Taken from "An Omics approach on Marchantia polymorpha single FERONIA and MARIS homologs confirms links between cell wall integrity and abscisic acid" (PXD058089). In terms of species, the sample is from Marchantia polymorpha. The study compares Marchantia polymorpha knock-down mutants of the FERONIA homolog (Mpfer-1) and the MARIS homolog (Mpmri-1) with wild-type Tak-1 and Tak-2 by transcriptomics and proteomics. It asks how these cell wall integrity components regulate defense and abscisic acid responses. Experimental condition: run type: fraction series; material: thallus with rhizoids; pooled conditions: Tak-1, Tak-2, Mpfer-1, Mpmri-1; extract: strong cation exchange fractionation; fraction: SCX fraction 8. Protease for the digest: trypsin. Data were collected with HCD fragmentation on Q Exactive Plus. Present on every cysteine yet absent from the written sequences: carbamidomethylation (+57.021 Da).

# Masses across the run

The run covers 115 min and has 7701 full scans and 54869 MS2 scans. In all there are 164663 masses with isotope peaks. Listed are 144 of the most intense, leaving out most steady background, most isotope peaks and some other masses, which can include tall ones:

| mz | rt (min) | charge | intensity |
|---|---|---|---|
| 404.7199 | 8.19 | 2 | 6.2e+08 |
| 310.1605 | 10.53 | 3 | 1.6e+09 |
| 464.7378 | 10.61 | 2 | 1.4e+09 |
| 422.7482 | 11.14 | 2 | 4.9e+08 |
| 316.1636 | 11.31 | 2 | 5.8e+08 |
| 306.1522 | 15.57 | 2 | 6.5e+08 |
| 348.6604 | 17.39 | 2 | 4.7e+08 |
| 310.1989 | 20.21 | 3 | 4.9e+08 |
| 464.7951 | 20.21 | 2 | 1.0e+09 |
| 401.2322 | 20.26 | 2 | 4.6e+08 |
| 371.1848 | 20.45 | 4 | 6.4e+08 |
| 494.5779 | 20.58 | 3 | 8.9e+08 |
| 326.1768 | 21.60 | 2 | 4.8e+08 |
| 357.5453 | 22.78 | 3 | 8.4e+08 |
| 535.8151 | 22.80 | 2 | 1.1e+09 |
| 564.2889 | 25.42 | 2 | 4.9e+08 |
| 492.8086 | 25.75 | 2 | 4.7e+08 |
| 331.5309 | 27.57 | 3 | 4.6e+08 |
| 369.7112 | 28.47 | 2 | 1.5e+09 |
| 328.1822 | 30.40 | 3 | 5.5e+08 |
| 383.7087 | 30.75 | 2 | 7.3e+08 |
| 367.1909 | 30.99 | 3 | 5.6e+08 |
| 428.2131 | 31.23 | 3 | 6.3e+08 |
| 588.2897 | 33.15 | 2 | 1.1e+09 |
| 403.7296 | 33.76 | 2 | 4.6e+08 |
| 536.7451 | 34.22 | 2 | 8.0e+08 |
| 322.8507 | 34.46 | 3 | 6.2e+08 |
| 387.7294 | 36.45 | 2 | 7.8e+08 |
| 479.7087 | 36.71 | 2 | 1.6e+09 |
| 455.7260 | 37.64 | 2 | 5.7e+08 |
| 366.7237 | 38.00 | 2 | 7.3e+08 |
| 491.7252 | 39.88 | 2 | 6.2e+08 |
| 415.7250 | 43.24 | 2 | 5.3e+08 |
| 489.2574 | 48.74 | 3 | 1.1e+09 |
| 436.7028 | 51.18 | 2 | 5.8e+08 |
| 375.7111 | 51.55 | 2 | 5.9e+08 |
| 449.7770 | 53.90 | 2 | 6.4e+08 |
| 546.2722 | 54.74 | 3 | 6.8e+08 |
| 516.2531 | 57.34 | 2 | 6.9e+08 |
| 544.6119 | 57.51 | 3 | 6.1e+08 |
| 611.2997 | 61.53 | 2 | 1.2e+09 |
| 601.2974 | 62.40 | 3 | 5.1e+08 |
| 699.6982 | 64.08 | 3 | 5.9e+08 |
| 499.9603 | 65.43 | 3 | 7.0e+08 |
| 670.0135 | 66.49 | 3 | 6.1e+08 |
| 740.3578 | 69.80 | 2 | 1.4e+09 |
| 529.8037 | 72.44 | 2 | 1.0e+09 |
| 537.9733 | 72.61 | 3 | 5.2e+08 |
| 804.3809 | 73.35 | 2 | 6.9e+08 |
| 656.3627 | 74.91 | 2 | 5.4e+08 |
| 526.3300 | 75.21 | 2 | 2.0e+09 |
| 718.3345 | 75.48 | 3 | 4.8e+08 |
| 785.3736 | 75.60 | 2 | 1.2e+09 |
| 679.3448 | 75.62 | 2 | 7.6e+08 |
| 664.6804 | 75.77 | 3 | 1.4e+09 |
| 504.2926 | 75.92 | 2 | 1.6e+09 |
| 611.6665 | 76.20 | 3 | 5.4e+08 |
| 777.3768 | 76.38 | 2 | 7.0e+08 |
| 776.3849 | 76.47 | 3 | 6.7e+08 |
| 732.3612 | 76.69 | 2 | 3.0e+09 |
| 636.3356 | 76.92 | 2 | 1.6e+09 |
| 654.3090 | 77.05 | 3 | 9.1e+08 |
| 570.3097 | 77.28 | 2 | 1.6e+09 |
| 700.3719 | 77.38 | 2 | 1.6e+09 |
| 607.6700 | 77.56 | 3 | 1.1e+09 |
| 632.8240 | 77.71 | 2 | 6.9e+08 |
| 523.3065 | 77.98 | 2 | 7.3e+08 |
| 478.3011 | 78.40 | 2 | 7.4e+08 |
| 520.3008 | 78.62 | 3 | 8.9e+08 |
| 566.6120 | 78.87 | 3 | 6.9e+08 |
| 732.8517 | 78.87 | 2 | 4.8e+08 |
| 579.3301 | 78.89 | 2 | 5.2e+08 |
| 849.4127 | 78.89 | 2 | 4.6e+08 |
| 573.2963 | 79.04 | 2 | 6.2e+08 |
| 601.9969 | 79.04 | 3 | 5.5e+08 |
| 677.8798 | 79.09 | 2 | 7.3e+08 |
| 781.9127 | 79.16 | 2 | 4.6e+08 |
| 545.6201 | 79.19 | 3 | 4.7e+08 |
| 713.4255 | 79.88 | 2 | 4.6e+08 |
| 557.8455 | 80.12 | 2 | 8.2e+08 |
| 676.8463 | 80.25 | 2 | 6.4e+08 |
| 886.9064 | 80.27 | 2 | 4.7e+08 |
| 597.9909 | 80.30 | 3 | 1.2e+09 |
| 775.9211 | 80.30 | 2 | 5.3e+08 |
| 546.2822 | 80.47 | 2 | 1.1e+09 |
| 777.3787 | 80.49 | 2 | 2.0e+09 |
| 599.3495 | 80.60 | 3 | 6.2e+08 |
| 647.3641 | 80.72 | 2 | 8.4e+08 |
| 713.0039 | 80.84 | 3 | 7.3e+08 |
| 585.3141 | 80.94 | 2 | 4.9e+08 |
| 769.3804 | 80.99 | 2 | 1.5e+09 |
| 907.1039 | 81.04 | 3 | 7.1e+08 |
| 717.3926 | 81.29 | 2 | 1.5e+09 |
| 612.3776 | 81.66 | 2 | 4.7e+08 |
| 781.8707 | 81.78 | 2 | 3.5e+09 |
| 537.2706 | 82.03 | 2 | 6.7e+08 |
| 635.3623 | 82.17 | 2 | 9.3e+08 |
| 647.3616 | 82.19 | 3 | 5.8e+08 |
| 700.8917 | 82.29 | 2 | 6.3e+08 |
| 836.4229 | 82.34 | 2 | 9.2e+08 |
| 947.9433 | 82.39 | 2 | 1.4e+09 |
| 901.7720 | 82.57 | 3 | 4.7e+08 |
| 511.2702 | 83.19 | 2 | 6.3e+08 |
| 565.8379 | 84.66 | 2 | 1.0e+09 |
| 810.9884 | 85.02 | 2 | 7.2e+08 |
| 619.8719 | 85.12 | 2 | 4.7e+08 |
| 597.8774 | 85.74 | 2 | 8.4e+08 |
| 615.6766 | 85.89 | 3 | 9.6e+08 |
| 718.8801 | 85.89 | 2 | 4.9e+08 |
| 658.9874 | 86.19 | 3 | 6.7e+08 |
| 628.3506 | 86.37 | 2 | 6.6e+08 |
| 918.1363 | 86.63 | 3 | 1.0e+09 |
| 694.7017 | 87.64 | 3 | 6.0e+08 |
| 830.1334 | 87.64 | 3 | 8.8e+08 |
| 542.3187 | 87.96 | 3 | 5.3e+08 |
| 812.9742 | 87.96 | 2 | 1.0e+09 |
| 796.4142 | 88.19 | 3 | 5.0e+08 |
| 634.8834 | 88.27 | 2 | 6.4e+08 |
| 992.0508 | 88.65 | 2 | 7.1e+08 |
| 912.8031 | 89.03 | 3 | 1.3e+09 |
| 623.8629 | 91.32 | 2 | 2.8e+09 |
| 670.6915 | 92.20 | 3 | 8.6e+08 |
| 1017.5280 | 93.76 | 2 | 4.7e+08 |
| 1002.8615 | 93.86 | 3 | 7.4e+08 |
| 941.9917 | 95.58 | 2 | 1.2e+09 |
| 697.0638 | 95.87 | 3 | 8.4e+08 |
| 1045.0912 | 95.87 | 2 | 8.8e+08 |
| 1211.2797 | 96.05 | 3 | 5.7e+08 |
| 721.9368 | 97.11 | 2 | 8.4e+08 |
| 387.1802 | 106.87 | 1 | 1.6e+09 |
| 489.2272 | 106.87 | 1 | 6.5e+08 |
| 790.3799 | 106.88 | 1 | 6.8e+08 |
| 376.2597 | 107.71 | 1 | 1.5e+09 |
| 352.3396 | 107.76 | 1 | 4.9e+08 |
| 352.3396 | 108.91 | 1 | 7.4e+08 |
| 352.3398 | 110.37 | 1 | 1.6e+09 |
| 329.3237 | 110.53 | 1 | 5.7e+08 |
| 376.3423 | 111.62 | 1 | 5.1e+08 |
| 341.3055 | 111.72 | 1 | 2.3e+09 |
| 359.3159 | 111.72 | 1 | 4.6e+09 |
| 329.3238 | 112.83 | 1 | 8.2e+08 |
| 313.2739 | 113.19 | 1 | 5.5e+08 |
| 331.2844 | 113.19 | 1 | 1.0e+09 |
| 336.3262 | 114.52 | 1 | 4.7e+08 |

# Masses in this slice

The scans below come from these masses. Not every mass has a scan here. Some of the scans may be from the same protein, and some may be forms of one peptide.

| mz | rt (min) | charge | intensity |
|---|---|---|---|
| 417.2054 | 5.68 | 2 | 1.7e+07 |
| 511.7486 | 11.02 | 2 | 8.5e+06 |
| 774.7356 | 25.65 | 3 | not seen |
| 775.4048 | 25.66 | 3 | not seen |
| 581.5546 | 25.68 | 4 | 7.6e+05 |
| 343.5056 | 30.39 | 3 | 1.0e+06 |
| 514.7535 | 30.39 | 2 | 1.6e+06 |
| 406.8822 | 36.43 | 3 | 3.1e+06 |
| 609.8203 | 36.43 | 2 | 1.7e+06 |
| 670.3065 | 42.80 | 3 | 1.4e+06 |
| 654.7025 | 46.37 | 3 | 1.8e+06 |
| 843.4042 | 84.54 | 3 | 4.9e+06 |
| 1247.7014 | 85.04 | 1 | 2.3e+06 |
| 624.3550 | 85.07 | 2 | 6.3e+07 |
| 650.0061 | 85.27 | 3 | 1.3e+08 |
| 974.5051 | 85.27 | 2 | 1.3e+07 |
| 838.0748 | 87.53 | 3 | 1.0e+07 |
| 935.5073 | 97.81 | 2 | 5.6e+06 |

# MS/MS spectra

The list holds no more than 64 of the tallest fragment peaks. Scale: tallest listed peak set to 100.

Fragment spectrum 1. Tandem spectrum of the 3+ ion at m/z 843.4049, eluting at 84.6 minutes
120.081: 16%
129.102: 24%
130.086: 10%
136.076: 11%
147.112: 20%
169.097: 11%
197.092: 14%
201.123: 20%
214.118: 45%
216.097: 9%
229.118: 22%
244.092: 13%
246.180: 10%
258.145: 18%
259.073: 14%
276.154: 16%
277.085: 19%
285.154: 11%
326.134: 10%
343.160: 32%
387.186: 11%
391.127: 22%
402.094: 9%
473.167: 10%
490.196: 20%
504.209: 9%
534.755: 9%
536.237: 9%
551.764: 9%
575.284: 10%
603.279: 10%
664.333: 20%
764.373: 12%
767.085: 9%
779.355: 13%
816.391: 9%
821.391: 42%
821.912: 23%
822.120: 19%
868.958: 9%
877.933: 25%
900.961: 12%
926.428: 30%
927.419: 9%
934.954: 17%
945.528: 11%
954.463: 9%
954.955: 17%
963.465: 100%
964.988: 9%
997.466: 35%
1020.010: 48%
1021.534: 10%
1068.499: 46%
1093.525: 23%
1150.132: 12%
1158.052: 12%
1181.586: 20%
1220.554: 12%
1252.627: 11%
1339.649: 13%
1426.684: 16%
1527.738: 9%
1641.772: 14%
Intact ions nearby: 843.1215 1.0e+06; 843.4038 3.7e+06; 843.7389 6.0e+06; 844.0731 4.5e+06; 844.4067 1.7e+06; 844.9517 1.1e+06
First choice: VNEM[Oxidation]LGNINTSSALAAFDKMEEK - firm
Peak identities: 120.081 is immonium F | 129.102 is y(1)-H2O | 130.086 is y(1)-NH3 | 147.112 is y(1) | 197.092 is b(2)-NH3 | 214.118 is b(2) | 216.097 is internal NT | 244.092 is internal NE | 258.145 is y(2)-H2O | 259.073 is internal EM[Oxidation]-H2O | 276.154 is y(2) | 277.085 is internal EM[Oxidation] | 285.154 is internal LGN | 326.134 is b(3)-NH3 | 343.160 is b(3) | 387.186 is y(3)-H2O | 391.127 is internal NEM[Oxidation] | 473.167 is b(4)-NH3 | 490.196 is b(4) | 504.209 is internal NEM[Oxidation]L | 534.755 is y(9)++ | 536.237 is y(4) | 575.284 is a(5) | 603.279 is b(5) | 664.333 is y(5) | 764.373 is y(14)++ | 779.355 is y(6) | 821.391 is y(15)++ | 877.933 is y(16)++ | 926.428 is y(7) | 934.954 is y(17)++ | 954.463 is y(18)-H2O++ | 954.955 is y(18)-NH3++ | 963.465 is y(18)++ | 997.466 is y(8) | 1020.010 is y(19)++ | 1068.499 is y(9) | 1093.525 is y(20)++ | 1158.052 is y(21)++ | 1181.586 is y(10) | 1252.627 is y(11) | 1339.649 is y(12) | 1426.684 is y(13) | 1527.738 is y(14) | 1641.772 is y(15)

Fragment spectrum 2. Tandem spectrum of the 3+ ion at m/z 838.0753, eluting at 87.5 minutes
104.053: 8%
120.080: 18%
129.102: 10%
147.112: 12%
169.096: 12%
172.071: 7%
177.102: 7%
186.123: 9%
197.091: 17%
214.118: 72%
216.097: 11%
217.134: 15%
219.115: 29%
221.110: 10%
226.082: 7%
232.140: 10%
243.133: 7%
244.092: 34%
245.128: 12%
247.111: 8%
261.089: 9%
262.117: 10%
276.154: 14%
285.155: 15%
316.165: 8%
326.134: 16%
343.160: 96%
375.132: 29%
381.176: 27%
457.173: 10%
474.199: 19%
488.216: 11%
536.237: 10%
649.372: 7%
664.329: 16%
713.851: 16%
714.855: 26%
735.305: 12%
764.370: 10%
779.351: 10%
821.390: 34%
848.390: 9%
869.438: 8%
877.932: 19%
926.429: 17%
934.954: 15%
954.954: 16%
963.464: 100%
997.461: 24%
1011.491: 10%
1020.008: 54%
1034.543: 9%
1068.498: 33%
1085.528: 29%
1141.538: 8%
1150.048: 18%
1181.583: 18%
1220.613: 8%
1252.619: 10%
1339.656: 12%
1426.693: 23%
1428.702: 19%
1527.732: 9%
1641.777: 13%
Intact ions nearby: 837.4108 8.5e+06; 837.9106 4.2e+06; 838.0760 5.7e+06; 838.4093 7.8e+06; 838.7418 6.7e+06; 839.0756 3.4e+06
Against scan 1, the neutral mass is about 15.99 Da lighter. Recurring here: scan 1's y(14), y(14)++, y(15), y(15)++, y(16)++, y(17)++, y(18)++ and y(19)++. Moved by the same mass, divided by the ion's charge: that scan's b(4) to 474.199, y(20)++ to 1085.528, y(21)++ to 1150.048.
First choice: VNEMLGNINTSSALAAFDKMEEK - firm
Peak identities: 104.053 is immonium M | 120.080 is immonium F | 129.102 is y(1)-H2O | 147.112 is y(1) | 172.071 is internal GN | 186.123 is a(2) | 197.091 is b(2)-NH3 | 214.118 is b(2) | 216.097 is internal NT | 226.082 is internal NE-H2O | 244.092 is internal NE | 261.089 is internal EM | 276.154 is y(2) | 285.155 is internal LGN | 326.134 is b(3)-NH3 | 343.160 is b(3) | 375.132 is internal NEM | 381.176 is y(6)-H2O++ | 457.173 is b(4)-NH3 | 474.199 is b(4) | 488.216 is internal NEML | 536.237 is y(4) | 664.329 is y(5) | 713.851 is y(13)++ | 764.370 is y(14)++ | 779.351 is y(6) | 821.390 is y(15)++ | 877.932 is y(16)++ | 926.429 is y(7) | 934.954 is y(17)++ | 954.954 is y(18)-NH3++ | 963.464 is y(18)++ | 997.461 is y(8) | 1011.491 is y(19)-NH3++ | 1020.008 is y(19)++ | 1068.498 is y(9) | 1085.528 is y(20)++ | 1141.538 is y(21)-NH3++ | 1150.048 is y(21)++ | 1181.583 is y(10) | 1252.619 is y(11) | 1339.656 is y(12) | 1426.693 is y(13) | 1527.732 is y(14) | 1641.777 is y(15)

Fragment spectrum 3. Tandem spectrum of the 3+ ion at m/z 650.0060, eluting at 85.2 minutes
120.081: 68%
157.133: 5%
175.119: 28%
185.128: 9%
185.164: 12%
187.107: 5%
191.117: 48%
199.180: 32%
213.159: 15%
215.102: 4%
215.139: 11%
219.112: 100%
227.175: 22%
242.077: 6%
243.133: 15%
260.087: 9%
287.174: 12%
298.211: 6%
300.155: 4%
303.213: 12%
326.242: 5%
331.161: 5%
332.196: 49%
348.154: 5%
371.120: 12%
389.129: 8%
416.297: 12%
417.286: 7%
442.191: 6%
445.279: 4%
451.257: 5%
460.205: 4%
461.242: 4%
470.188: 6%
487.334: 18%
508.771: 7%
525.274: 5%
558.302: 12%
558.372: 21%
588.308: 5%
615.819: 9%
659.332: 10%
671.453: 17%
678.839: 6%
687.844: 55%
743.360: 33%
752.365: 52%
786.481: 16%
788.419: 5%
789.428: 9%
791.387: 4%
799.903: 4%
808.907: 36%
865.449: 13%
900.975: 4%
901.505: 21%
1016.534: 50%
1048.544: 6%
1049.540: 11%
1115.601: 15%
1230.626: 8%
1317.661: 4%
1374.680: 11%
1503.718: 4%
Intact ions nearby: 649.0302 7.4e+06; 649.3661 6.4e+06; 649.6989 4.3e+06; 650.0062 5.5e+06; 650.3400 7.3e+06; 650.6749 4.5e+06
First choice: FALLEGSDVDDDLAALKR - firm
Peak identities: 120.081 is immonium F | 157.133 is internal AL-CO | 175.119 is y(1) | 185.128 is internal AL | 187.107 is internal DV-CO | 191.117 is a(2) | 199.180 is internal LL-CO | 215.102 is internal DV | 215.139 is internal LE-CO | 219.112 is b(2) | 227.175 is internal LL | 242.077 is internal GSD-H2O | 243.133 is internal LE | 260.087 is internal GSD | 298.211 is internal ALL | 300.155 is internal LEG | 303.213 is y(2) | 332.196 is b(3) | 389.129 is internal EGSD | 416.297 is y(3) | 417.286 is a(4) | 445.279 is b(4) | 451.257 is y(8)++ | 487.334 is y(4) | 508.771 is y(9)++ | 558.302 is y(10)++ | 558.372 is y(5) | 615.819 is y(11)++ | 659.332 is y(12)++ | 671.453 is y(6) | 678.839 is y(13)-H2O++ | 687.844 is y(13)++ | 743.360 is y(14)-H2O++ | 752.365 is y(14)++ | 786.481 is y(7) | 799.903 is y(15)-H2O++ | 808.907 is y(15)++ | 865.449 is y(16)++ | 900.975 is y(17)++ | 901.505 is y(8) | 1016.534 is y(9) | 1115.601 is y(10) | 1230.626 is y(11) | 1317.661 is y(12) | 1374.680 is y(13) | 1503.718 is y(14)

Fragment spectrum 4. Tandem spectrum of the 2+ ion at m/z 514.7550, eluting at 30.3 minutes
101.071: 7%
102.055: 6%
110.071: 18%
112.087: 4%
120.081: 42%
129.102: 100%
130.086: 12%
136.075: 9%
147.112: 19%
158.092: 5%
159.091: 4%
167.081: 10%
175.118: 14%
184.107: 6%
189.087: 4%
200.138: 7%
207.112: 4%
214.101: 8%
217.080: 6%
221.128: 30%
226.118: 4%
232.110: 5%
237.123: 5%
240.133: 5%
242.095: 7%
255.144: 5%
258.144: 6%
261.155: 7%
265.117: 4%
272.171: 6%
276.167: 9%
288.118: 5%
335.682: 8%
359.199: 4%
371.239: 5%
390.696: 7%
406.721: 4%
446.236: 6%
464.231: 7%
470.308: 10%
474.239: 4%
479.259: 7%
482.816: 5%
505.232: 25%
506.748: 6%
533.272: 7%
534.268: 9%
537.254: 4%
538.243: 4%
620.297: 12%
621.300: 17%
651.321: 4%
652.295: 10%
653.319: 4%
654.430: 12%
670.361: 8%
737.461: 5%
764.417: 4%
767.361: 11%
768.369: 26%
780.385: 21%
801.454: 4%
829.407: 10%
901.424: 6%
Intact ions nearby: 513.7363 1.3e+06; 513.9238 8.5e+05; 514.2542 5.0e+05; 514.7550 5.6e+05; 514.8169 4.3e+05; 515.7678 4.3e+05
First choice: TFKDDFQK - firm
Peak identities: 101.071 is immonium Q | 120.081 is immonium F | 129.102 is y(1)-H2O | 130.086 is y(1)-NH3 | 147.112 is y(1) | 221.128 is a(2) | 258.144 is y(2)-NH3 | 390.696 is y(6)++ | 464.231 is y(7)++ | 652.295 is y(5) | 780.385 is y(6)

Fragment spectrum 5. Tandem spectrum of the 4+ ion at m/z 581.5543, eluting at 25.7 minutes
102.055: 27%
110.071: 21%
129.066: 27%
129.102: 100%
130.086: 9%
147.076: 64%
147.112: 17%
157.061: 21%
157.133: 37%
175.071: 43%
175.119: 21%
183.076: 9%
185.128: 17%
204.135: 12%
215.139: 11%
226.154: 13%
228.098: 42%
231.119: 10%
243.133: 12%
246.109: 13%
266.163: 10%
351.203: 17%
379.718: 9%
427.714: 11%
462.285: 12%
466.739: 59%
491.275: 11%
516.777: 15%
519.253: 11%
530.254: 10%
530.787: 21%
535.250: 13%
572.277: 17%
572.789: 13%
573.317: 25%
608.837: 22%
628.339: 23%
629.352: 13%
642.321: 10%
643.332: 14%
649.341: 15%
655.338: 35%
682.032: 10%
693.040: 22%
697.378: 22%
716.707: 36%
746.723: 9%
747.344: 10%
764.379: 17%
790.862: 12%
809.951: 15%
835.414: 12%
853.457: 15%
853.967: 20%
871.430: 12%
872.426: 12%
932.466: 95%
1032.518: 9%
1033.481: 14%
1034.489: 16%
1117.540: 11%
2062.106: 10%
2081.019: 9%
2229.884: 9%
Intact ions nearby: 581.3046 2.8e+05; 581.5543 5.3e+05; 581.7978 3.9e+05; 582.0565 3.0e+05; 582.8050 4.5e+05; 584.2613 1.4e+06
First choice: SSAIEESPKPVHKPAGPTSSSTK at M+1 - firm
Peak identities: 102.055 is immonium E | 110.071 is immonium H | 129.066 is internal AG | 129.102 is y(1)-H2O | 130.086 is y(1)-NH3 | 147.076 is a(2) | 147.112 is y(1) | 157.061 is b(2)-H2O | 157.133 is internal AI-CO | 175.071 is b(2) | 185.128 is internal AI | 215.139 is internal IE-CO | 226.154 is internal PK | 228.098 is b(3)-H2O | 243.133 is internal IE | 246.109 is b(3) | 266.163 is internal HK | 462.285 is internal KPVH | 466.739 is y(10)++ | 530.787 is y(11)++ | 655.338 is y(19)+++ | 693.040 is y(20)+++ | 697.378 is y(14)++ | 716.707 is y(21)+++ | 747.344 is y(8)-NH3 | 764.379 is y(8) | 809.951 is y(16)++ | 835.414 is y(9) | 853.457 is y(17)++ | 932.466 is y(10)

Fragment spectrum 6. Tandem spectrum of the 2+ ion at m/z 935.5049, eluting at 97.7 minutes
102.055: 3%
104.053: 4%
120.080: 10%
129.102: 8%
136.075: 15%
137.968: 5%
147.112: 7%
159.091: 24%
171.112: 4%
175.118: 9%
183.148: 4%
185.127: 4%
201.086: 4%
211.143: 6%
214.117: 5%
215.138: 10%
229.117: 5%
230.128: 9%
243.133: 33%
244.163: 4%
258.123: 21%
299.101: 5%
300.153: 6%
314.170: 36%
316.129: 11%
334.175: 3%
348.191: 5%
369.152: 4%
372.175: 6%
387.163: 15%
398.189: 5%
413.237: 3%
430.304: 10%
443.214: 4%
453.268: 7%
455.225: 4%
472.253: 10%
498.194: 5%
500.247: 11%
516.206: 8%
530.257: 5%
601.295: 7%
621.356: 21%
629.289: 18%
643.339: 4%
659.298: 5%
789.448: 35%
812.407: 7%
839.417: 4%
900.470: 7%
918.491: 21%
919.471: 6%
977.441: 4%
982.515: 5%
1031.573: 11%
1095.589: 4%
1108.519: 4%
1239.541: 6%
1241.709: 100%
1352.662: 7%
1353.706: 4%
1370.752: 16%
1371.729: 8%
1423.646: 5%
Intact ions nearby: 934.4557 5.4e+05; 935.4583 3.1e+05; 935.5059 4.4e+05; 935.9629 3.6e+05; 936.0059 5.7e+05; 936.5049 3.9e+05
First choice: LEAWEPLIEPFDGIIK - firm
Peak identities: 102.055 is immonium E | 120.080 is immonium F | 129.102 is y(1)-H2O | 147.112 is y(1) | 159.091 is immonium W | 171.112 is internal GI | 183.148 is internal PL-CO | 201.086 is internal EA | 211.143 is internal PL | 215.138 is a(2) | 230.128 is internal AW-CO | 243.133 is b(2) | 258.123 is internal AW | 314.170 is b(3) | 316.129 is internal WE | 369.152 is internal EAW-H2O | 387.163 is internal EAW | 430.304 is y(4) | 453.268 is internal EPLI | 472.253 is a(4) | 500.247 is b(4) | 516.206 is internal EAWE | 530.257 is internal PFDGI | 601.295 is a(5) | 621.356 is y(11)++ | 629.289 is b(5) | 643.339 is internal PFDGII | 789.448 is y(7) | 900.470 is y(8)-H2O | 918.491 is y(8) | 1031.573 is y(9) | 1241.709 is y(11) | 1370.752 is y(12)

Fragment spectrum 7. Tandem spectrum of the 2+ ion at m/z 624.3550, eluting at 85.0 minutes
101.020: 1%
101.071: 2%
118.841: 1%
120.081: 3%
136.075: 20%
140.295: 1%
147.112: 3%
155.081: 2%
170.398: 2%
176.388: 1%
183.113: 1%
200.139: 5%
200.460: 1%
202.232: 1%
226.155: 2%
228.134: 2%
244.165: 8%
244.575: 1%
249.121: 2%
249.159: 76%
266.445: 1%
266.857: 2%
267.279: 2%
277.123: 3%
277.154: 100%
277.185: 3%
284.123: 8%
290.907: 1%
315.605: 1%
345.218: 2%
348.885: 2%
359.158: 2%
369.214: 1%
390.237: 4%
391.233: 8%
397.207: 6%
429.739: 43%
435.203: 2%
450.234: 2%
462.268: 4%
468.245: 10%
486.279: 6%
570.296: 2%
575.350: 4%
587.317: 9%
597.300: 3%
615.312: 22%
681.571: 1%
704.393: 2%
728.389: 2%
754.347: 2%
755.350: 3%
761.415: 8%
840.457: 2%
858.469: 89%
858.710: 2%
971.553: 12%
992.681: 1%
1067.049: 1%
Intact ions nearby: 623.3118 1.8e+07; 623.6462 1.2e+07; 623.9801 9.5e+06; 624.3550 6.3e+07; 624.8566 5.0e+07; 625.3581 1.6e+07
First choice: LYIPGELAFPK - firm
Peak identities: 120.081 is immonium F | 136.075 is immonium Y | 147.112 is y(1) | 155.081 is internal PG | 226.155 is y(2)-H2O | 244.165 is y(2) | 249.159 is a(2) | 277.154 is b(2) | 284.123 is internal PGE | 390.237 is b(3) | 391.233 is y(3) | 397.207 is internal IPGE | 429.739 is y(8)++ | 462.268 is y(4) | 468.245 is internal PGELA | 486.279 is y(9)++ | 575.350 is y(5) | 615.312 is internal PGELAF | 704.393 is y(6) | 761.415 is y(7) | 840.457 is y(8)-H2O | 858.469 is y(8) | 971.553 is y(9)

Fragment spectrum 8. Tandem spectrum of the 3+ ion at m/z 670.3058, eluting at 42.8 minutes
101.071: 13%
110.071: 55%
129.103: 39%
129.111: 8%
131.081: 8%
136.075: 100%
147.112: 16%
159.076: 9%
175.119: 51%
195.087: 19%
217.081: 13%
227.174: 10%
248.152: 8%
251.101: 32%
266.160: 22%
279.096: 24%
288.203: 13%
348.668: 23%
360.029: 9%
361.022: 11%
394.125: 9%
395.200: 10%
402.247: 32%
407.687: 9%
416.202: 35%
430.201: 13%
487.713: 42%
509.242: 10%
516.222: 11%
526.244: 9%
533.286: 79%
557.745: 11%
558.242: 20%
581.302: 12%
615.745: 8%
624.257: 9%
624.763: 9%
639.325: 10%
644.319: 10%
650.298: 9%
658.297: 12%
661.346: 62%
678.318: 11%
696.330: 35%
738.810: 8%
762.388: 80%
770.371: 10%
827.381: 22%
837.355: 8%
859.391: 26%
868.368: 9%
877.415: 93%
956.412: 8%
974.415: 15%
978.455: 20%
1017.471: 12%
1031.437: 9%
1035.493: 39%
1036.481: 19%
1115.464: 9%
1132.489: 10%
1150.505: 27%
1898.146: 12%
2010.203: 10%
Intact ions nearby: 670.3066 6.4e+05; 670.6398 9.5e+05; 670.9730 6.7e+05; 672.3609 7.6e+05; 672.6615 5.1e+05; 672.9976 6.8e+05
First choice: HKESVDYDGTDTQMNIR - firm
Peak identities: 101.071 is immonium Q | 110.071 is immonium H | 131.081 is internal GT-CO | 136.075 is immonium Y | 159.076 is internal GT | 175.119 is y(1) | 217.081 is internal ES | 248.152 is b(2)-H2O | 251.101 is internal DY-CO | 266.160 is b(2) | 279.096 is internal DY | 288.203 is y(2) | 348.668 is b(6)++ | 394.125 is internal DYD | 395.200 is b(3) | 402.247 is y(3) | 430.201 is b(7)++ | 487.713 is b(8)++ | 509.242 is y(9)-H2O++ | 516.222 is b(9)++ | 533.286 is y(4) | 557.745 is b(10)-H2O++ | 558.242 is b(10)-NH3++ | 581.302 is b(5) | 615.745 is b(11)-NH3++ | 624.257 is b(11)++ | 624.763 is b(11)++ 13C | 644.319 is y(5)-NH3 | 661.346 is y(5) | 678.318 is b(6)-H2O | 696.330 is b(6) | 738.810 is b(13)++ | 762.388 is y(6) | 859.391 is b(7) | 877.415 is y(7) | 956.412 is b(8)-H2O | 974.415 is b(8) | 978.455 is y(8) | 1017.471 is y(9)-H2O | 1031.437 is b(9) | 1035.493 is y(9) | 1115.464 is b(10)-NH3 | 1132.489 is b(10) | 1150.505 is y(10)

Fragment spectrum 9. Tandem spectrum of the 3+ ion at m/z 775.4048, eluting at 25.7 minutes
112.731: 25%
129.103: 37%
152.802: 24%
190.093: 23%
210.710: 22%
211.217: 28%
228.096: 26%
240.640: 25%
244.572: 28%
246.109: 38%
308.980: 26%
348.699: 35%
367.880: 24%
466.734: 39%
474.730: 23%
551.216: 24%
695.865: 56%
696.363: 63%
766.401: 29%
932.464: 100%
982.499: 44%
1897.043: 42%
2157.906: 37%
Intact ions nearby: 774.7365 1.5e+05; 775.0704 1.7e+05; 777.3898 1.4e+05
First choice: SSAIEESPKPVHKPAGPTSSSTK at M+2 - tentative
Peak identities: 129.103 is y(1)-H2O | 228.096 is b(3)-H2O | 246.109 is b(3) | 466.734 is y(10)++ | 695.865 is b(13)++ | 696.363 is b(13)++ 13C | 932.464 is y(10) | 982.499 is y(19)++

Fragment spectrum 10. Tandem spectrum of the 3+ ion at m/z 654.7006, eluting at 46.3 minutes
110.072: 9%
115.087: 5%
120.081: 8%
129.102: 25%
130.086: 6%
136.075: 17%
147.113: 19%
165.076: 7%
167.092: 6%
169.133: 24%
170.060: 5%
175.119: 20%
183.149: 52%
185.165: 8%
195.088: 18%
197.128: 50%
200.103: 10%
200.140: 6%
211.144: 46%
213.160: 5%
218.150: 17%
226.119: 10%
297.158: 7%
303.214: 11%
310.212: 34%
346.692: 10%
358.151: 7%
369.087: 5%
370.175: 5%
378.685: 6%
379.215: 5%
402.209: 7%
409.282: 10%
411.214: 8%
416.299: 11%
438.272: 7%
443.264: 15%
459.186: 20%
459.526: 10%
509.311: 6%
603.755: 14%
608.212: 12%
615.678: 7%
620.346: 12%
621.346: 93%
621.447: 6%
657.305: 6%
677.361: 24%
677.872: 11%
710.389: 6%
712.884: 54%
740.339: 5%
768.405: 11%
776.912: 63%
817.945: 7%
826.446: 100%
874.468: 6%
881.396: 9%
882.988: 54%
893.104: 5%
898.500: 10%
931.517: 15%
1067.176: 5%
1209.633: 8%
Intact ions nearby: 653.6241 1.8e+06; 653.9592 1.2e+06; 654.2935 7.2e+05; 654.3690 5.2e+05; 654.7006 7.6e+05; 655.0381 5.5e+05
First choice: VPIVQANGAGRPVTASPQAK at M+1 - firm
Peak identities: 129.102 is y(1)-H2O | 130.086 is y(1)-NH3 | 147.113 is y(1) | 169.133 is a(2) | 183.149 is internal PI-CO | 185.165 is internal IV-CO | 197.128 is b(2) | 200.103 is internal QA | 200.140 is y(2)-H2O | 211.144 is internal PI | 213.160 is internal IV | 218.150 is y(2) | 226.119 is internal PQ | 310.212 is b(3) | 409.282 is b(4) | 438.272 is internal PIVQ | 443.264 is y(4) | 509.311 is internal PIVQA | 620.346 is y(13)++ | 621.346 is y(19)+++ | 677.361 is y(14)++ | 712.884 is y(15)++ | 768.405 is y(16)-NH3++ | 776.912 is y(16)++ | 826.446 is y(17)++ | 874.468 is y(18)-NH3++ | 882.988 is y(18)++ | 898.500 is y(9) | 931.517 is y(19)++

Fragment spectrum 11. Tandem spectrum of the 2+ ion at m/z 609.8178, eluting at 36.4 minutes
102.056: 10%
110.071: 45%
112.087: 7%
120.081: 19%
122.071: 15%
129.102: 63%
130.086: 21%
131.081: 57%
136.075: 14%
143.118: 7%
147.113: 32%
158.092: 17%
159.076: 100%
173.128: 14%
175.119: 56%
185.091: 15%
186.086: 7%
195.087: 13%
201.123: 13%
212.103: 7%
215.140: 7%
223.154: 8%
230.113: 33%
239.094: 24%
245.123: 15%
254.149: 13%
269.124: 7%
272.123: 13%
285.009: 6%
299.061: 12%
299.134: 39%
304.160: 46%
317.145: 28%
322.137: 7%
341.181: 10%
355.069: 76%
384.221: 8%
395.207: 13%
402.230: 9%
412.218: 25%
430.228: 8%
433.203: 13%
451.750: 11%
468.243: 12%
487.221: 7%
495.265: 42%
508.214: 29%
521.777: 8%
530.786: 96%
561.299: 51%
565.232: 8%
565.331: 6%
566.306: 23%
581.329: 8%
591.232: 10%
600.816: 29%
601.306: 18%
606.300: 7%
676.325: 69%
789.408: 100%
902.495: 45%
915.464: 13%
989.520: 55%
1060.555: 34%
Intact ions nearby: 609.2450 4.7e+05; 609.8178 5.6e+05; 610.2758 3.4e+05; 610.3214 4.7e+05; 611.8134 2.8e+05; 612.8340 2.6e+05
First choice: SAASLLDKEER - firm
Peak identities: 102.056 is immonium E | 112.087 is immonium R-NH3 | 131.081 is a(2) | 158.092 is y(1)-NH3 | 159.076 is b(2) | 173.128 is internal SL-CO | 175.119 is y(1) | 201.123 is internal SL | 212.103 is b(3)-H2O | 230.113 is b(3) | 299.134 is b(4)-H2O | 304.160 is y(2) | 317.145 is b(4) | 395.207 is y(6)++ | 412.218 is b(5)-H2O | 430.228 is b(5) | 433.203 is y(3) | 451.750 is y(7)++ | 495.265 is y(8)++ | 521.777 is y(9)-H2O++ | 530.786 is y(9)++ | 561.299 is y(4) | 566.306 is y(10)++ | 600.816 is parent-H2O++ | 601.306 is parent-NH3++ | 676.325 is y(5) | 789.408 is y(6) | 902.495 is y(7) | 989.520 is y(8) | 1060.555 is y(9)

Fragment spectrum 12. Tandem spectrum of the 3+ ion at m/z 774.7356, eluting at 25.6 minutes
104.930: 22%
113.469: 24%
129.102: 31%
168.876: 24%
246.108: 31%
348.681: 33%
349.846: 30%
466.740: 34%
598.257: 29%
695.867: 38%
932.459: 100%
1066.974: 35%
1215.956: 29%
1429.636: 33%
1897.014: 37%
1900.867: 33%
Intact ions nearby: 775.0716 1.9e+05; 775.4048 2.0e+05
First choice: SSAIEESPKPVHKPAGPTSSSTK - tentative
Peak identities: 129.102 is y(1)-H2O | 246.108 is b(3) | 466.740 is y(10)++ | 695.867 is b(13)++ | 932.459 is y(10)

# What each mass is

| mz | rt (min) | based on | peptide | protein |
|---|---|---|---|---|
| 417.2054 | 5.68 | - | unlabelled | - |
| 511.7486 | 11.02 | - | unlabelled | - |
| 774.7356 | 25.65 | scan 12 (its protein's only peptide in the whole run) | SSAIEESPKPVHKPAGPTSSSTK (uncertain) | RNA-polymerase II-associated protein 3-like C-terminal domain-containing protein (A0A176WRS1), if the peptide is right (rests on one peptide) |
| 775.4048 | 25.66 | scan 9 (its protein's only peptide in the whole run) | SSAIEESPKPVHKPAGPTSSSTK at M+2 (uncertain) | RNA-polymerase II-associated protein 3-like C-terminal domain-containing protein (A0A176WRS1), if the peptide is right (rests on one peptide) |
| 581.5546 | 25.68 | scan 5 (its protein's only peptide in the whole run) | SSAIEESPKPVHKPAGPTSSSTK at M+1 | RNA-polymerase II-associated protein 3-like C-terminal domain-containing protein (A0A176WRS1) (rests on one peptide) |
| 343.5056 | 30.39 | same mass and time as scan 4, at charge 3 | TFKDDFQK | C2 domain-containing protein (A0A2R6WLT1) |
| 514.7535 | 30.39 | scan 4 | TFKDDFQK | C2 domain-containing protein (A0A2R6WLT1) |
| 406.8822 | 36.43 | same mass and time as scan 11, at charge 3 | SAASLLDKEER | C2 domain-containing protein (A0A2R6WLT1) |
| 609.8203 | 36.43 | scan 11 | SAASLLDKEER | C2 domain-containing protein (A0A2R6WLT1) |
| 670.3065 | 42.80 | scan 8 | HKESVDYDGTDTQMNIR | C2 domain-containing protein (A0A2R6WLT1) |
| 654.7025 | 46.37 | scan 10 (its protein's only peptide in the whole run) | VPIVQANGAGRPVTASPQAK at M+1 | RNA-polymerase II-associated protein 3-like C-terminal domain-containing protein (A0A176WRS1) (rests on one peptide) |
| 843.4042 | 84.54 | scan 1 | VNEM[Oxidation]LGNINTSSALAAFDKMEEK | Membrane-associated 30 kDa protein, chloroplastic (A0A176W979) |
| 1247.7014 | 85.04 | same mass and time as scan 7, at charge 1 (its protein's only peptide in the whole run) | LYIPGELAFPK | peptidylprolyl isomerase (A0A176WTR5) (rests on one peptide) |
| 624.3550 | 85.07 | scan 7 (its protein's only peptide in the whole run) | LYIPGELAFPK | peptidylprolyl isomerase (A0A176WTR5) (rests on one peptide) |
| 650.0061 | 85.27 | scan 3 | FALLEGSDVDDDLAALKR | Membrane-associated 30 kDa protein, chloroplastic (A0A176W979) |
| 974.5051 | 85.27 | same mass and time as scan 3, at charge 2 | FALLEGSDVDDDLAALKR | Membrane-associated 30 kDa protein, chloroplastic (A0A176W979) |
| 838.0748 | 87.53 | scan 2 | VNEMLGNINTSSALAAFDKMEEK | Membrane-associated 30 kDa protein, chloroplastic (A0A176W979) |
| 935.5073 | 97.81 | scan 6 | LEAWEPLIEPFDGIIK | C2 domain-containing protein (A0A2R6WLT1) |

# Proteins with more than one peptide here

- Scans 1, 2 and 3: 2 peptides of Membrane-associated 30 kDa protein, chloroplastic (AXG93_509s1410, A0A176W979). These scans cover residues 264-286 and 309-326 of its 376 residues.
- Scans 4, 6, 8 and 11: 4 peptides of C2 domain-containing protein (MARPO_0076s0036, A0A2R6WLT1). These scans cover residues 517-527, 1195-1211, 2564-2579 and 2679-2686 of its 3046 residues.
- Scans 5 and 10: 2 peptides of RNA-polymerase II-associated protein 3-like C-terminal domain-containing protein (AXG93_1162s1190, A0A176WRS1). These scans cover residues 347-369 and 390-409 of its 571 residues. Scans 9 and 12 may belong here too.